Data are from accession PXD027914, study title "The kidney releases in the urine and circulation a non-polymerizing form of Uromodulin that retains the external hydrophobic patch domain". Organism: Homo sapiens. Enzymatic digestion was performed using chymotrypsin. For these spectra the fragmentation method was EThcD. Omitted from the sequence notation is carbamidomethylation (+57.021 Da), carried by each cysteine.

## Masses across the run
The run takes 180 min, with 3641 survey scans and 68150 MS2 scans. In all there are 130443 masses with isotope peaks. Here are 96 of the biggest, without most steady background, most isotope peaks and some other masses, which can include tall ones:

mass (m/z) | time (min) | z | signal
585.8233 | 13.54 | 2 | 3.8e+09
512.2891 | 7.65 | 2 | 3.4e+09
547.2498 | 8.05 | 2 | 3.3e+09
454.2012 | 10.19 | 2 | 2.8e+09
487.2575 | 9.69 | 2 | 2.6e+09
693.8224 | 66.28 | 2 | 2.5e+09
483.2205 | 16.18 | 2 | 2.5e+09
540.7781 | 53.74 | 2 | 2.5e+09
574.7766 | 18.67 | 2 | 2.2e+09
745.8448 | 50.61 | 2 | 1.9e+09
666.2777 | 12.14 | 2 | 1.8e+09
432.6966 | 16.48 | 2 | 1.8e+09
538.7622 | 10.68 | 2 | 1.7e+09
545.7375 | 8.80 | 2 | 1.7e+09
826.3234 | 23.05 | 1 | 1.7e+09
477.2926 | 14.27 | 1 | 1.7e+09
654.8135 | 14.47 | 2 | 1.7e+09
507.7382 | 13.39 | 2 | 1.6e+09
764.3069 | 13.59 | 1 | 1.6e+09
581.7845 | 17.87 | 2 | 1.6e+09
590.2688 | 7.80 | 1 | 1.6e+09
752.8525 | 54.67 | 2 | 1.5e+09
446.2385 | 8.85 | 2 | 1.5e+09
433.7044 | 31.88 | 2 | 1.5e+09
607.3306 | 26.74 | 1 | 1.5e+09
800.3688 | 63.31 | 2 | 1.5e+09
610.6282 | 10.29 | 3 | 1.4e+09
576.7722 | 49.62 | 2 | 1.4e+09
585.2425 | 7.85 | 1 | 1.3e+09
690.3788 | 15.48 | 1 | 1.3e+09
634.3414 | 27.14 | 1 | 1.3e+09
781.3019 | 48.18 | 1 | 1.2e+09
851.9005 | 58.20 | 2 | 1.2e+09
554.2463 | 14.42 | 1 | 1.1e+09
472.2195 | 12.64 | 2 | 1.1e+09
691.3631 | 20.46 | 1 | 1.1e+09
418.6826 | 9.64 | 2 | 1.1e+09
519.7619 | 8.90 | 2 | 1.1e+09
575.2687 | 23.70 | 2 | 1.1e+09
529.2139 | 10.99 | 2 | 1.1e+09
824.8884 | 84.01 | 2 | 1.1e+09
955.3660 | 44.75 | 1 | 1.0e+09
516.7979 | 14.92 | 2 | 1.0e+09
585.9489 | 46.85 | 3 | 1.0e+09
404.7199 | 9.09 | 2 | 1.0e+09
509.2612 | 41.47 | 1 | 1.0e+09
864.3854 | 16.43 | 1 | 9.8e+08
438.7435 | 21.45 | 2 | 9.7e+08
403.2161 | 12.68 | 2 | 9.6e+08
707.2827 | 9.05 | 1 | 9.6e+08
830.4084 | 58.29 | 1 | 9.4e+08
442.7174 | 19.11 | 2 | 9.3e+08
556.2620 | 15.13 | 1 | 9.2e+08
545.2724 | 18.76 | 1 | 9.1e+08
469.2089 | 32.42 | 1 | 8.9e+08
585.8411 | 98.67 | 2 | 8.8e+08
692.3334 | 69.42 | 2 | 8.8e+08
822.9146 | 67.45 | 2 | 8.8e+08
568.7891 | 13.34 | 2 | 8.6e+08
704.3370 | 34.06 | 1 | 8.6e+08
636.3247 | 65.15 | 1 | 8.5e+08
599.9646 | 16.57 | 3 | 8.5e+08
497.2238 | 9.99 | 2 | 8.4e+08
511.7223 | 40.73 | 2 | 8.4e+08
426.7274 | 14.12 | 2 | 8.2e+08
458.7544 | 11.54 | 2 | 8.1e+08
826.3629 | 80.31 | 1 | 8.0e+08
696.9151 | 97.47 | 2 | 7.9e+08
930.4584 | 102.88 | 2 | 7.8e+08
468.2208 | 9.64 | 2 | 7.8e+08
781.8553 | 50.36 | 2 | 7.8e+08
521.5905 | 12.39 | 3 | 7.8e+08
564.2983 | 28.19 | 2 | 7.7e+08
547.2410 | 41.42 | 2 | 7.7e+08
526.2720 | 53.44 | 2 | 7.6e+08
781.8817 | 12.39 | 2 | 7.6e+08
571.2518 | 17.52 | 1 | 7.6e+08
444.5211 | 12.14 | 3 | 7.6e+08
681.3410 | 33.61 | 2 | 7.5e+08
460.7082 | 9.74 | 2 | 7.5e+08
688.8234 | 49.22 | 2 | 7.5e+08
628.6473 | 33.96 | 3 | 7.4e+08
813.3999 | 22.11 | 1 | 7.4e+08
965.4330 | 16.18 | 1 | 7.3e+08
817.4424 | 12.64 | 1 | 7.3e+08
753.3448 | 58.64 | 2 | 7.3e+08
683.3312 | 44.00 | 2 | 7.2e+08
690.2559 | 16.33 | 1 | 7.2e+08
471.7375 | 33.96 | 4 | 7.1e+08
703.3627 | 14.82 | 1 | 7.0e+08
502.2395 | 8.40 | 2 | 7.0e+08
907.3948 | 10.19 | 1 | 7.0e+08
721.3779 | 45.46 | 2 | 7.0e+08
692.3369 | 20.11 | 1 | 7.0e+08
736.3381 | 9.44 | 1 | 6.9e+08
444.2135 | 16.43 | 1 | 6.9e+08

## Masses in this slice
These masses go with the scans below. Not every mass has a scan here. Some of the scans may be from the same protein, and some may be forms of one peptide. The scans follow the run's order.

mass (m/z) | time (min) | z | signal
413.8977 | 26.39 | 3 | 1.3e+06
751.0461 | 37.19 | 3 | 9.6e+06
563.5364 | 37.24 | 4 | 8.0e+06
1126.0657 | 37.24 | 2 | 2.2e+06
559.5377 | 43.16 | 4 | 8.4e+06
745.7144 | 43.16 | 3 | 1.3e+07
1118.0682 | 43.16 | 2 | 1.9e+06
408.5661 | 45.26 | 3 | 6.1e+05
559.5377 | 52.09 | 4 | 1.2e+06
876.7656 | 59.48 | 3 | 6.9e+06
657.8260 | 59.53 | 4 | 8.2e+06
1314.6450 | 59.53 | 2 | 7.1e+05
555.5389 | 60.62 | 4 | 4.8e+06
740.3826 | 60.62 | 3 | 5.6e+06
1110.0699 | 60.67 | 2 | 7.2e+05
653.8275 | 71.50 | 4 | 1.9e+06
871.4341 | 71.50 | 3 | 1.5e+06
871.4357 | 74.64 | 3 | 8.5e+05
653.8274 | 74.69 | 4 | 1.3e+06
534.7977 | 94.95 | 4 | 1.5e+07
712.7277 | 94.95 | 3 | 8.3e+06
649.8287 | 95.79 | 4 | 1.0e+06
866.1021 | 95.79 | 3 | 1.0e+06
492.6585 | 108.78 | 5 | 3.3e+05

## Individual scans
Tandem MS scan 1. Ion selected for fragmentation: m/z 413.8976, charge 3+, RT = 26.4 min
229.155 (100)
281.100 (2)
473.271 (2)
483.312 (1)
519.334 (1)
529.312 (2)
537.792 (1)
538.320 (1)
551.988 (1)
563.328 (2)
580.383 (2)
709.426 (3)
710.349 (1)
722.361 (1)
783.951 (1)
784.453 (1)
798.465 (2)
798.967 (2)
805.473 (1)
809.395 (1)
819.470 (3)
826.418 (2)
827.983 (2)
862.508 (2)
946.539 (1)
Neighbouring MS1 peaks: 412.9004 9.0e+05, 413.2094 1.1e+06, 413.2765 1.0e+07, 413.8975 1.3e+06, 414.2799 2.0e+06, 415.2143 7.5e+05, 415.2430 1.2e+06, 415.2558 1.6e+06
Annotated peaks: 722.361 (z6) | 519.334 (c4) | 862.508 (c7) | 538.320 (c9 2+)
Match: LM[Oxidation]KILTERGY
Conf.: 90%
Other contenders: -

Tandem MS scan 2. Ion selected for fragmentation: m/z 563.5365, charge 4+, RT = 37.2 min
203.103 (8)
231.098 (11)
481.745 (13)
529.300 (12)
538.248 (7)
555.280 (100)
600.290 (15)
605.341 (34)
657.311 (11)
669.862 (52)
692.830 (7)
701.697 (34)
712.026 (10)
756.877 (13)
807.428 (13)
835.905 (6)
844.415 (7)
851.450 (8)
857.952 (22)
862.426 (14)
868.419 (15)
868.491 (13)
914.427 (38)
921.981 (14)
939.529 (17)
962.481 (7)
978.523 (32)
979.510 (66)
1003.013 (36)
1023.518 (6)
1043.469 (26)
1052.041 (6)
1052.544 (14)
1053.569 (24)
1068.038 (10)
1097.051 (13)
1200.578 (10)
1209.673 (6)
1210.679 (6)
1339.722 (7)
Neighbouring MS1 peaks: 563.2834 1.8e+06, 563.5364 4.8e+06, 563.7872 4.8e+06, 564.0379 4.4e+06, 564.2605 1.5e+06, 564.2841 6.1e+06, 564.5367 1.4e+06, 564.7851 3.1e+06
Annotated peaks: 538.248 (z4) | 914.427 (z7) | 1043.469 (z8) | 600.290 (z9 2+) | 657.311 (z10 2+) | 692.830 (z11 2+) | 756.877 (z12 2+) | 862.426 (z14 2+) | 1003.013 (z17 2+) | 712.026 (z18 3+) | 231.098 (b2) | 529.300 (c5) | 868.491 (c8) | 939.529 (c9) | 1053.569 (c10) | 1209.673 (c11) | 605.341 (c11 2+) | 669.862 (c12 2+) | 807.428 (c14 2+) | 857.952 (c15 2+) | 921.981 (c16 2+) | 978.523 (c17 2+) | 1052.041 (c18 2+) | 701.697 (c18 3+) | 1200.578 (z9+H) | 203.103 (a2) | 1052.544 (c18 2+ isotope) | 1210.679 (c11 isotope)
Match: TEAPLNPKANREKM[Oxidation]TQIM[Oxidation]F
Conf.: 99%
Other contenders: -

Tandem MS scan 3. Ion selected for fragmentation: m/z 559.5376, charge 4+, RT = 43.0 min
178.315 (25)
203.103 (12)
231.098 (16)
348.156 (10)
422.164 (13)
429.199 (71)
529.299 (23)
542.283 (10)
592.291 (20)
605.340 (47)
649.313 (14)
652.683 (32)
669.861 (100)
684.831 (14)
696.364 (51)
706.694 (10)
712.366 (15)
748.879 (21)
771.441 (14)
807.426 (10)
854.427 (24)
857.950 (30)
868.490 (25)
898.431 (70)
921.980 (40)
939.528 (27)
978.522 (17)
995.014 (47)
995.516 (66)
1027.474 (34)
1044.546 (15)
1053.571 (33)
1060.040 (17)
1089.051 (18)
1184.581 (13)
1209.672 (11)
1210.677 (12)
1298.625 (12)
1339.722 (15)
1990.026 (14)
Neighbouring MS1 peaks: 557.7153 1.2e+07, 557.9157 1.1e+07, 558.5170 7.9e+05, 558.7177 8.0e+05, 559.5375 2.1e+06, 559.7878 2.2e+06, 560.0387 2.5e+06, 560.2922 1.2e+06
Against scan 2, this peptide measures about 16.00 Da lighter. The peaks in common include scan 2's c10, c11, c11 2+, c12 2+, c14 2+, c15 2+, c16 2+ and c17 2+. Moved by the same mass, divided by the ion's charge: that scan's c18 3+ to 696.364, z7 to 898.431, z8 to 1027.474, z9 2+ to 592.291, z10 2+ to 649.313.
Annotated peaks: 898.431 (z7) | 1027.474 (z8) | 592.291 (z9 2+) | 649.313 (z10 2+) | 684.831 (z11 2+) | 748.879 (z12 2+) | 854.427 (z14 2+) | 995.014 (z17 2+) | 706.694 (z18 3+) | 231.098 (b2) | 529.299 (c5) | 868.490 (c8) | 939.528 (c9) | 1053.571 (c10) | 1209.672 (c11) | 605.340 (c11 2+) | 669.861 (c12 2+) | 807.426 (c14 2+) | 857.950 (c15 2+) | 921.980 (c16 2+) | 978.522 (c17 2+) | 652.683 (c17 3+) | 696.364 (c18 3+) | 1184.581 (z9+H) | 1298.625 (z10+H) | 1990.026 (z17+H) | 203.103 (a2) | 995.516 (z17 2+ isotope) | 1210.677 (c11 isotope)
Match: TEAPLNPKANREKM[Oxidation]TQIMF
Conf.: 99%
Other contenders: -

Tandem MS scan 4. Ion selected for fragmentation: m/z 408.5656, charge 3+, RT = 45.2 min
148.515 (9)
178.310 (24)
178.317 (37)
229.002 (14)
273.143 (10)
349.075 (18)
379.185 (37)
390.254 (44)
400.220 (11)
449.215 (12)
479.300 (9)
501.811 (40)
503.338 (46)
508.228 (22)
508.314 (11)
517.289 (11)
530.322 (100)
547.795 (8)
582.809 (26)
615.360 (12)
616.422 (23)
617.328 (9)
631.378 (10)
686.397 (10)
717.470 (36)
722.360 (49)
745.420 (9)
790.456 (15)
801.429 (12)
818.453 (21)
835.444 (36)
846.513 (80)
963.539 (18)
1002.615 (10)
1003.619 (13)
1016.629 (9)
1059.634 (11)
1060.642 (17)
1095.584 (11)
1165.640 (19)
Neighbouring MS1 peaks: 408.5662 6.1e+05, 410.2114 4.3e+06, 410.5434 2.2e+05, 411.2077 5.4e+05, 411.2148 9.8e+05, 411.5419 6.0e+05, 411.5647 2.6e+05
Relative to scan 1, this peptide measures about 16.00 Da lighter. Recurring here: scan 1's z6. Moved by the same mass, divided by the ion's charge: scan 1's c4 to 503.338, c7 to 846.513, c9 2+ to 530.322.
Annotated peaks: 379.185 (z3) | 508.228 (z4) | 722.360 (z6) | 835.444 (z7) | 963.539 (z8) | 547.795 (z9 2+) | 390.254 (c3) | 503.338 (c4) | 616.422 (c5) | 717.470 (c6) | 846.513 (c7) | 1002.615 (c8) | 501.811 (c8 2+) | 1059.634 (c9) | 530.322 (c9 2+) | 1095.584 (z9+H)
Match: LMKILTERGY
Conf.: 99%
Other contenders: -

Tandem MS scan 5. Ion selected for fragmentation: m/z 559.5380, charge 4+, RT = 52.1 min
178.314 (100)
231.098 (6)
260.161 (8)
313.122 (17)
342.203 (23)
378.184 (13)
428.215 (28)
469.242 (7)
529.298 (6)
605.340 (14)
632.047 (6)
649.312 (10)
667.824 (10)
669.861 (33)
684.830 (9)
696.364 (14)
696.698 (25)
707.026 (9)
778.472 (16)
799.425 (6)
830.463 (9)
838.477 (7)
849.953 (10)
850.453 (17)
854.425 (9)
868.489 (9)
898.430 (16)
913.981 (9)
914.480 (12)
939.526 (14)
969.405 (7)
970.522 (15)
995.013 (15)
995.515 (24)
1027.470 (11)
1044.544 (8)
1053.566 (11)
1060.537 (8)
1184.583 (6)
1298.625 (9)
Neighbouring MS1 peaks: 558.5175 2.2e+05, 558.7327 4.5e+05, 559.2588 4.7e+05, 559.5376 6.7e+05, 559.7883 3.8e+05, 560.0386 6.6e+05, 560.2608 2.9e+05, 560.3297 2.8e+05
The same precursor as scan 3, but 9 min later. A modification may sit on another residue here, which would move the fragments between the two sites. Shared peaks include that scan's c12 2+, c18 3+, z7, z8, z10 2+, z11 2+, z14 2+ and z17 2+.
Annotated peaks: 313.122 (y2) | 898.430 (z7) | 1027.470 (z8) | 649.312 (z10 2+) | 684.830 (z11 2+) | 854.425 (z14 2+) | 995.013 (z17 2+) | 231.098 (b2) | 529.298 (c5) | 868.489 (c8) | 939.526 (c9) | 1053.566 (c10) | 605.340 (c11 2+) | 669.861 (c12 2+) | 799.425 (c14 2+) | 849.953 (c15 2+) | 913.981 (c16 2+) | 970.522 (c17 2+) | 696.364 (c18 3+) | 850.453 (y7-CH4SO) | 1184.583 (z9+H) | 1298.625 (z10+H) | 696.698 (c18 3+ isotope) | 914.480 (c16 2+ isotope) | 995.515 (z17 2+ isotope)
Match: TEAPLNPKANREKMTQIM[Oxidation]F
Conf.: 99%
Other contenders: -

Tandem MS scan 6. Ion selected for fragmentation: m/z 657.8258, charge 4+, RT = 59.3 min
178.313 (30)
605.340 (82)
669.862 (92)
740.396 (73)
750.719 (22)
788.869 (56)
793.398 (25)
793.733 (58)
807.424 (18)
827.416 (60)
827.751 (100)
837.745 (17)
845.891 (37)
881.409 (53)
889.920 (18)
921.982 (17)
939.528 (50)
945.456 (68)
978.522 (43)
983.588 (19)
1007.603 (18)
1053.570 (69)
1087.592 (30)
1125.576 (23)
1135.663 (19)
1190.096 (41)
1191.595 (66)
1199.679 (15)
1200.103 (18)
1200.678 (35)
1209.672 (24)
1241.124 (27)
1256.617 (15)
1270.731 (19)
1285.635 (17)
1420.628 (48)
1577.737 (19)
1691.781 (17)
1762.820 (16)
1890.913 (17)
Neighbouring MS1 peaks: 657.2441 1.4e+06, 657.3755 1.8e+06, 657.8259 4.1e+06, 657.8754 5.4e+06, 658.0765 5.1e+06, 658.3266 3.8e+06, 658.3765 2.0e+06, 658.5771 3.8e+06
Against scan 2, the neutral mass is about 377.16 Da heavier. Recurring here: that scan's c9, c10, c11, c11 2+, c12 2+, c14 2+, c16 2+ and c17 2+. Moved by the same mass, divided by the ion's charge: that scan's c18 3+ to 827.416 (c21 3+ here), z8 to 1420.628 (z11 here), z9 2+ to 788.869 (z12 2+ here), z10 2+ to 845.891 (z13 2+ here), z11 2+ to 881.409 (z14 2+ here).
Annotated peaks: 1420.628 (z11) | 788.869 (z12 2+) | 845.891 (z13 2+) | 881.409 (z14 2+) | 945.456 (z15 2+) | 1191.595 (z20 2+) | 837.745 (z21 3+) | 740.396 (c7) | 939.528 (c9) | 1053.570 (c10) | 1209.672 (c11) | 605.340 (c11 2+) | 669.862 (c12 2+) | 807.424 (c14 2+) | 921.982 (c16 2+) | 978.522 (c17 2+) | 1125.576 (c19 2+) | 750.719 (c19 3+) | 1190.096 (c20 2+) | 793.733 (c20 3+) | 827.416 (c21 3+) | 1577.737 (z12+H) | 1691.781 (z13+H) | 1762.820 (z14+H) | 1890.913 (z15+H) | 827.751 (c21 3+ isotope)
Match: TEAPLNPKANREKM[Oxidation]TQIM[Oxidation]FETF
Conf.: 99%
Other contenders: -

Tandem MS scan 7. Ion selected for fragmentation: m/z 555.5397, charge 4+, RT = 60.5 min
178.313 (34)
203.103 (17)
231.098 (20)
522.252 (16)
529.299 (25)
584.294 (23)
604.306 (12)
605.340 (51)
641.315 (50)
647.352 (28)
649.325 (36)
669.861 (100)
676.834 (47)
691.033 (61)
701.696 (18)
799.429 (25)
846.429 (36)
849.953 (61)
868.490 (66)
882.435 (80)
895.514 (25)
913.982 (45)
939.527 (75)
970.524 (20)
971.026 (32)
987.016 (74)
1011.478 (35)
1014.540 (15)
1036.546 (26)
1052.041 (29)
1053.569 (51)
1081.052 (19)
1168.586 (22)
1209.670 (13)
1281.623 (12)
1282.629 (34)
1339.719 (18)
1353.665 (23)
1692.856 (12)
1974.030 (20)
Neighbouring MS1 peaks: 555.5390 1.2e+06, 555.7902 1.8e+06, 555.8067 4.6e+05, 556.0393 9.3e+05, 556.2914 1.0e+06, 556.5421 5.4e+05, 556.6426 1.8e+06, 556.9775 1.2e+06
Against scan 3, this peptide measures about 15.99 Da lighter. The peaks in common include that scan's b2, c5, c8, c9, c10, c11, c11 2+ and c12 2+. Moved by the same mass, divided by the ion's charge: that scan's c14 2+ to 799.429, c15 2+ to 849.953, c16 2+ to 913.982, c17 2+ to 970.524, c17 3+ to 647.352.
Annotated peaks: 649.325 (y10 2+) | 522.252 (z4) | 882.435 (z7) | 1011.478 (z8) | 584.294 (z9 2+) | 1281.623 (z10) | 641.315 (z10 2+) | 676.834 (z11 2+) | 846.429 (z14 2+) | 987.016 (z17 2+) | 231.098 (b2) | 1036.546 (b10) | 529.299 (c5) | 868.490 (c8) | 939.527 (c9) | 1053.569 (c10) | 1209.670 (c11) | 605.340 (c11 2+) | 669.861 (c12 2+) | 799.429 (c14 2+) | 849.953 (c15 2+) | 913.982 (c16 2+) | 970.524 (c17 2+) | 647.352 (c17 3+) | 691.033 (c18 3+) | 1168.586 (z9+H) | 1282.629 (z10+H) | 1353.665 (z11+H) | 1692.856 (z14+H) | 1974.030 (z17+H) | 203.103 (a2) | 971.026 (c17 2+ isotope)
Match: TEAPLNPKANREKMTQIMF
Conf.: 99%
Other contenders: -

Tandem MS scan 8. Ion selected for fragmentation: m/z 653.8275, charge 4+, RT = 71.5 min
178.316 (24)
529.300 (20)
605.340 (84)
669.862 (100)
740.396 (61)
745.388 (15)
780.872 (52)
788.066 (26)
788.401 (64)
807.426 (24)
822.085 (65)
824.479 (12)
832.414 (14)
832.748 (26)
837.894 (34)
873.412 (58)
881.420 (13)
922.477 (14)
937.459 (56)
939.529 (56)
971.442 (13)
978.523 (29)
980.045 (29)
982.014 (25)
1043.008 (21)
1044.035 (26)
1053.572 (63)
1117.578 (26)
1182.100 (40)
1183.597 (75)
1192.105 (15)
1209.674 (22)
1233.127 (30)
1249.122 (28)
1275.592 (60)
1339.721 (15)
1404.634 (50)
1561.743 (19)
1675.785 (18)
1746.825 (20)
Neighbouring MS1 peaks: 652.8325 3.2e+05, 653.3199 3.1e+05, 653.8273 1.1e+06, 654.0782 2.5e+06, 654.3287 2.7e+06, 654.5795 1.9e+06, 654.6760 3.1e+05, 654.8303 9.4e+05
Relative to scan 6, the neutral mass is about 15.99 Da lighter. The peaks in common include that scan's c7, c9, c10, c11, c11 2+, c12 2+, c14 2+ and c17 2+. Shifted by that mass, divided by the ion's charge: scan 6's c19 2+ to 1117.578, c19 3+ to 745.388, c20 2+ to 1182.100, c20 3+ to 788.401, c21 3+ to 822.085.
Annotated peaks: 881.420 (y14 2+) | 1275.592 (z10) | 1404.634 (z11) | 780.872 (z12 2+) | 837.894 (z13 2+) | 873.412 (z14 2+) | 937.459 (z15 2+) | 1043.008 (z17 2+) | 1183.597 (z20 2+) | 832.414 (z21 3+) | 529.300 (c5) | 740.396 (c7) | 939.529 (c9) | 1053.572 (c10) | 1209.674 (c11) | 605.340 (c11 2+) | 669.862 (c12 2+) | 807.426 (c14 2+) | 978.523 (c17 2+) | 1044.035 (c18 2+) | 1117.578 (c19 2+) | 745.388 (c19 3+) | 1182.100 (c20 2+) | 788.401 (c20 3+) | 822.085 (c21 3+) | 1561.743 (z12+H) | 1675.785 (z13+H) | 1746.825 (z14+H) | 832.748 (z21 3+ isotope)
Match: TEAPLNPKANREKM[Oxidation]TQIMFETF
Conf.: 99%
Other contenders: -

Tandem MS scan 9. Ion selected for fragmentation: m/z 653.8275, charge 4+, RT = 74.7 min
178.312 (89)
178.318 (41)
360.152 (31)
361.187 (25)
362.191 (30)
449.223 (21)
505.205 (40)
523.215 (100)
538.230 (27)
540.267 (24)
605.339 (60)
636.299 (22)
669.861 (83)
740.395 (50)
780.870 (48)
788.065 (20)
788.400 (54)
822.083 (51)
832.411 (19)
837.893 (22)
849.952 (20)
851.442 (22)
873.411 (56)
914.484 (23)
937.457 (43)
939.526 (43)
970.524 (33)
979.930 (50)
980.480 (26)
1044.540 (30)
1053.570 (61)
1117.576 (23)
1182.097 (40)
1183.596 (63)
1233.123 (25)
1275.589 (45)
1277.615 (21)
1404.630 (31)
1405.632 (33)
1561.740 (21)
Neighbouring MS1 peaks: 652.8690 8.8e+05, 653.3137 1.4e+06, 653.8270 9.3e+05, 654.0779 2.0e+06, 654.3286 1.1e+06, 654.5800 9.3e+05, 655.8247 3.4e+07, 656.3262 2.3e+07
The same precursor as scan 8, but 3 min later. A modification may sit on another residue here, which would move the fragments between the two sites. Shared peaks include that scan's z10, z11, z12 2+, z13 2+, z14 2+, z15 2+, z20 2+ and z21 3+.
Annotated peaks: 1275.589 (z10) | 1404.630 (z11) | 780.870 (z12 2+) | 837.893 (z13 2+) | 873.411 (z14 2+) | 937.457 (z15 2+) | 1183.596 (z20 2+) | 832.411 (z21 3+) | 740.395 (c7) | 939.526 (c9) | 1053.570 (c10) | 605.339 (c11 2+) | 669.861 (c12 2+) | 849.952 (c15 2+) | 970.524 (c17 2+) | 1117.576 (c19 2+) | 1182.097 (c20 2+) | 788.400 (c20 3+) | 822.083 (c21 3+) | 1405.632 (z11+H) | 1561.740 (z12+H)
Match: TEAPLNPKANREKMTQIM[Oxidation]FETF
Conf.: 99%
Other contenders: -

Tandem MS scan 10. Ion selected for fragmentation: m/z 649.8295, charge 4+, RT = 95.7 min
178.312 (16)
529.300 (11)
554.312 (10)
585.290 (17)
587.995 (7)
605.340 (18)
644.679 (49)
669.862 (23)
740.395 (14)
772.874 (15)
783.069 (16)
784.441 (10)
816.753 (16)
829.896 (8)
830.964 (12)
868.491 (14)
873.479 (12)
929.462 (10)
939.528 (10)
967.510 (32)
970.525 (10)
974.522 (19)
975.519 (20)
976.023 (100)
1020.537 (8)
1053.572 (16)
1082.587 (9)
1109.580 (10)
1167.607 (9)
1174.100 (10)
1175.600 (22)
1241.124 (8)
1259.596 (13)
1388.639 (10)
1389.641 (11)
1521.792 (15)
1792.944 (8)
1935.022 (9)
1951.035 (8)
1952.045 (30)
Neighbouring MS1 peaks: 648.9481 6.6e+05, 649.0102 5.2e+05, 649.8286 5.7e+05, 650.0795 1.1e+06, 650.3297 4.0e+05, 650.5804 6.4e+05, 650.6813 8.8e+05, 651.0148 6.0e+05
Against scan 8, the neutral mass is about 15.99 Da lighter. The peaks in common include that scan's c5, c7, c9, c10, c11 2+ and c12 2+. Shifted by that mass, divided by the ion's charge: scan 8's c17 2+ to 970.525, c19 2+ to 1109.580, c20 2+ to 1174.100, c20 3+ to 783.069, c21 3+ to 816.753.
Annotated peaks: 1259.596 (z10) | 1388.639 (z11) | 772.874 (z12 2+) | 829.896 (z13 2+) | 929.462 (z15 2+) | 1175.600 (z20 2+) | 529.300 (c5) | 740.395 (c7) | 868.491 (c8) | 939.528 (c9) | 1053.572 (c10) | 605.340 (c11 2+) | 669.862 (c12 2+) | 970.525 (c17 2+) | 1109.580 (c19 2+) | 1174.100 (c20 2+) | 783.069 (c20 3+) | 816.753 (c21 3+) | 1389.641 (z11+H)
Match: TEAPLNPKANREKMTQIMFETF
Conf.: 99%
Other contenders: -

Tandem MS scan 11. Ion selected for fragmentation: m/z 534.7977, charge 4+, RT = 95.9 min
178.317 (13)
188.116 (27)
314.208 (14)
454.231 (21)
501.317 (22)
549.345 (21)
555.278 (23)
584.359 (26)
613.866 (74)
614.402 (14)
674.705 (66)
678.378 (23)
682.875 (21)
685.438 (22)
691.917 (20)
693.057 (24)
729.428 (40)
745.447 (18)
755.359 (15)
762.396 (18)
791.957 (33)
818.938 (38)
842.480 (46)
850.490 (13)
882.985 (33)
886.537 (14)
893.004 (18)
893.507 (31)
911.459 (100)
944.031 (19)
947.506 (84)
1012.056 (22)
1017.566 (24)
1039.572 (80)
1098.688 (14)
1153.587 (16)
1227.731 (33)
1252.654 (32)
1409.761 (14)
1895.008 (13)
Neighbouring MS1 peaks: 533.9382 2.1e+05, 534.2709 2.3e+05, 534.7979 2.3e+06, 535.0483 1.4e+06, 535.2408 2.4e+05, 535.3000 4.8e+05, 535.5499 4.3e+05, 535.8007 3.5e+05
Annotated peaks: 745.447 (y6) | 850.490 (y14 2+) | 501.317 (z4) | 614.402 (z5) | 729.428 (z6) | 549.345 (z9 2+) | 613.866 (z10 2+) | 691.917 (z11 2+) | 791.957 (z13 2+) | 842.480 (z14 2+) | 893.004 (z15 2+) | 678.378 (z17 3+) | 454.231 (c4) | 555.278 (c5) | 755.359 (c7) | 911.459 (c8) | 1153.587 (c10) | 1252.654 (c11) | 762.396 (c13 2+) | 818.938 (c14 2+) | 882.985 (c15 2+) | 947.506 (c16 2+) | 674.705 (c17 3+) | 886.537 (z7+H) | 1098.688 (z9+H) | 1227.731 (z10+H) | 893.507 (z15 2+ isotope)
Match: SFTTTAEREIVRDIKEKL
Conf.: 99%
Other contenders: -

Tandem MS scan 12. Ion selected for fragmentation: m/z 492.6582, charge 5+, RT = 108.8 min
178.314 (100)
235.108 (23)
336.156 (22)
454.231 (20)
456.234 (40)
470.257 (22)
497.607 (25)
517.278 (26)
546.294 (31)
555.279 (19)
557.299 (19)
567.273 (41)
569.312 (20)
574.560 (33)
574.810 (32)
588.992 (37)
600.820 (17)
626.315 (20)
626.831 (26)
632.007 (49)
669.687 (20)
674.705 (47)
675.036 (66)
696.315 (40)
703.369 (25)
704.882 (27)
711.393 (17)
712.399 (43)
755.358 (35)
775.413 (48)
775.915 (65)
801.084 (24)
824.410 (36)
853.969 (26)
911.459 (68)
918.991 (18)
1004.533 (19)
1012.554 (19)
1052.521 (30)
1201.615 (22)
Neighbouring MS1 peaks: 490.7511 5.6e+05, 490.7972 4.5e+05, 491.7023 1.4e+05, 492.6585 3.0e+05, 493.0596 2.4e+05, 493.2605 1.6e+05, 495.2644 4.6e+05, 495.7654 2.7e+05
Against scan 11, this peptide measures about 323.09 Da heavier. Shared peaks include scan 11's c4, c5, c7, c8 and c17 3+. Shifted by that mass, divided by the ion's charge: that scan's z4 to 824.410 (z6 here), z6 to 1052.521 (z8 here), z10 2+ to 775.413 (z12 2+ here).
Annotated peaks: 567.273 (z4) | 696.315 (z5) | 824.410 (z6) | 1052.521 (z8) | 775.413 (z12 2+) | 517.278 (z12 3+) | 569.312 (z13 3+) | 669.687 (z16 3+) | 703.369 (z17 3+) | 235.108 (b2) | 336.156 (b3) | 454.231 (c4) | 555.279 (c5) | 626.315 (c6) | 755.358 (c7) | 911.459 (c8) | 456.234 (c8 2+) | 626.831 (c11 2+) | 704.882 (c12 2+) | 470.257 (c12 3+) | 546.294 (c14 3+) | 588.992 (c15 3+) | 632.007 (c16 3+) | 674.705 (c17 3+) | 712.399 (c18 3+) | 675.036 (c17 3+ isotope) | 775.915 (z12 2+ isotope)
Match: SFTTTAEREIVRDIKEKLCY
Conf.: 99%
Other contenders: -

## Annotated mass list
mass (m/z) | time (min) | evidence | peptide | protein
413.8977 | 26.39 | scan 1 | LM[Oxidation]KILTERGY | ACTG1 (or a close relative)
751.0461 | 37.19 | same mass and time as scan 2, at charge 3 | TEAPLNPKANREKM[Oxidation]TQIM[Oxidation]F | ACTG1 (or a close relative)
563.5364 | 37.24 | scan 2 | TEAPLNPKANREKM[Oxidation]TQIM[Oxidation]F | ACTG1 (or a close relative)
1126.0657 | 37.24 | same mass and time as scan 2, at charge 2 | TEAPLNPKANREKM[Oxidation]TQIM[Oxidation]F | ACTG1 (or a close relative)
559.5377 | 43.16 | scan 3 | TEAPLNPKANREKM[Oxidation]TQIMF | ACTG1 (or a close relative)
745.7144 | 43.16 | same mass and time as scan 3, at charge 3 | TEAPLNPKANREKM[Oxidation]TQIMF | ACTG1 (or a close relative)
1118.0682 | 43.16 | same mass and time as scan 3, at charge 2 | TEAPLNPKANREKM[Oxidation]TQIMF | ACTG1 (or a close relative)
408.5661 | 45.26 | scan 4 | LMKILTERGY | ACTG1 (or a close relative)
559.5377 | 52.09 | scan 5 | TEAPLNPKANREKMTQIM[Oxidation]F | ACTG1 (or a close relative)
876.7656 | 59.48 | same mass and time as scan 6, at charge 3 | TEAPLNPKANREKM[Oxidation]TQIM[Oxidation]FETF | ACTG1 (or a close relative)
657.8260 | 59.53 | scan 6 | TEAPLNPKANREKM[Oxidation]TQIM[Oxidation]FETF | ACTG1 (or a close relative)
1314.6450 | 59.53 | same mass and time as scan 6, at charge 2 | TEAPLNPKANREKM[Oxidation]TQIM[Oxidation]FETF | ACTG1 (or a close relative)
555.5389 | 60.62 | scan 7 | TEAPLNPKANREKMTQIMF | ACTG1 (or a close relative)
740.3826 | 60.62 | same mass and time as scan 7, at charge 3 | TEAPLNPKANREKMTQIMF | ACTG1 (or a close relative)
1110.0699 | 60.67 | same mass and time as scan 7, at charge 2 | TEAPLNPKANREKMTQIMF | ACTG1 (or a close relative)
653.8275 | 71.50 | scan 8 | TEAPLNPKANREKM[Oxidation]TQIMFETF | ACTG1 (or a close relative)
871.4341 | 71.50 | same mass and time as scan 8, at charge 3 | TEAPLNPKANREKM[Oxidation]TQIMFETF | ACTG1 (or a close relative)
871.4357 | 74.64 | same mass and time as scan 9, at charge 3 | TEAPLNPKANREKMTQIM[Oxidation]FETF | ACTG1 (or a close relative)
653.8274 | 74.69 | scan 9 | TEAPLNPKANREKMTQIM[Oxidation]FETF | ACTG1 (or a close relative)
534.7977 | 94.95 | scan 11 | SFTTTAEREIVRDIKEKL | ACTG1 (or a close relative)
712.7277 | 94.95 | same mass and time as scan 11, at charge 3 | SFTTTAEREIVRDIKEKL | ACTG1 (or a close relative)
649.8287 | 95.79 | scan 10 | TEAPLNPKANREKMTQIMFETF | ACTG1 (or a close relative)
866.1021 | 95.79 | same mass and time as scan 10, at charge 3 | TEAPLNPKANREKMTQIMFETF | ACTG1 (or a close relative)
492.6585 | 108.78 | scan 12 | SFTTTAEREIVRDIKEKLCY | ACTG1 (or a close relative)

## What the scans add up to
- Scans 1, 2, 3, 4, 5, 6, 7, 8, 9, 10, 11 and 12: 5 peptides of Actin, cytoplasmic 2 (ACTG1, P63261). These scans cover residues 106-127 and 189-218 of its 375 residues. Each could also come from a close relative.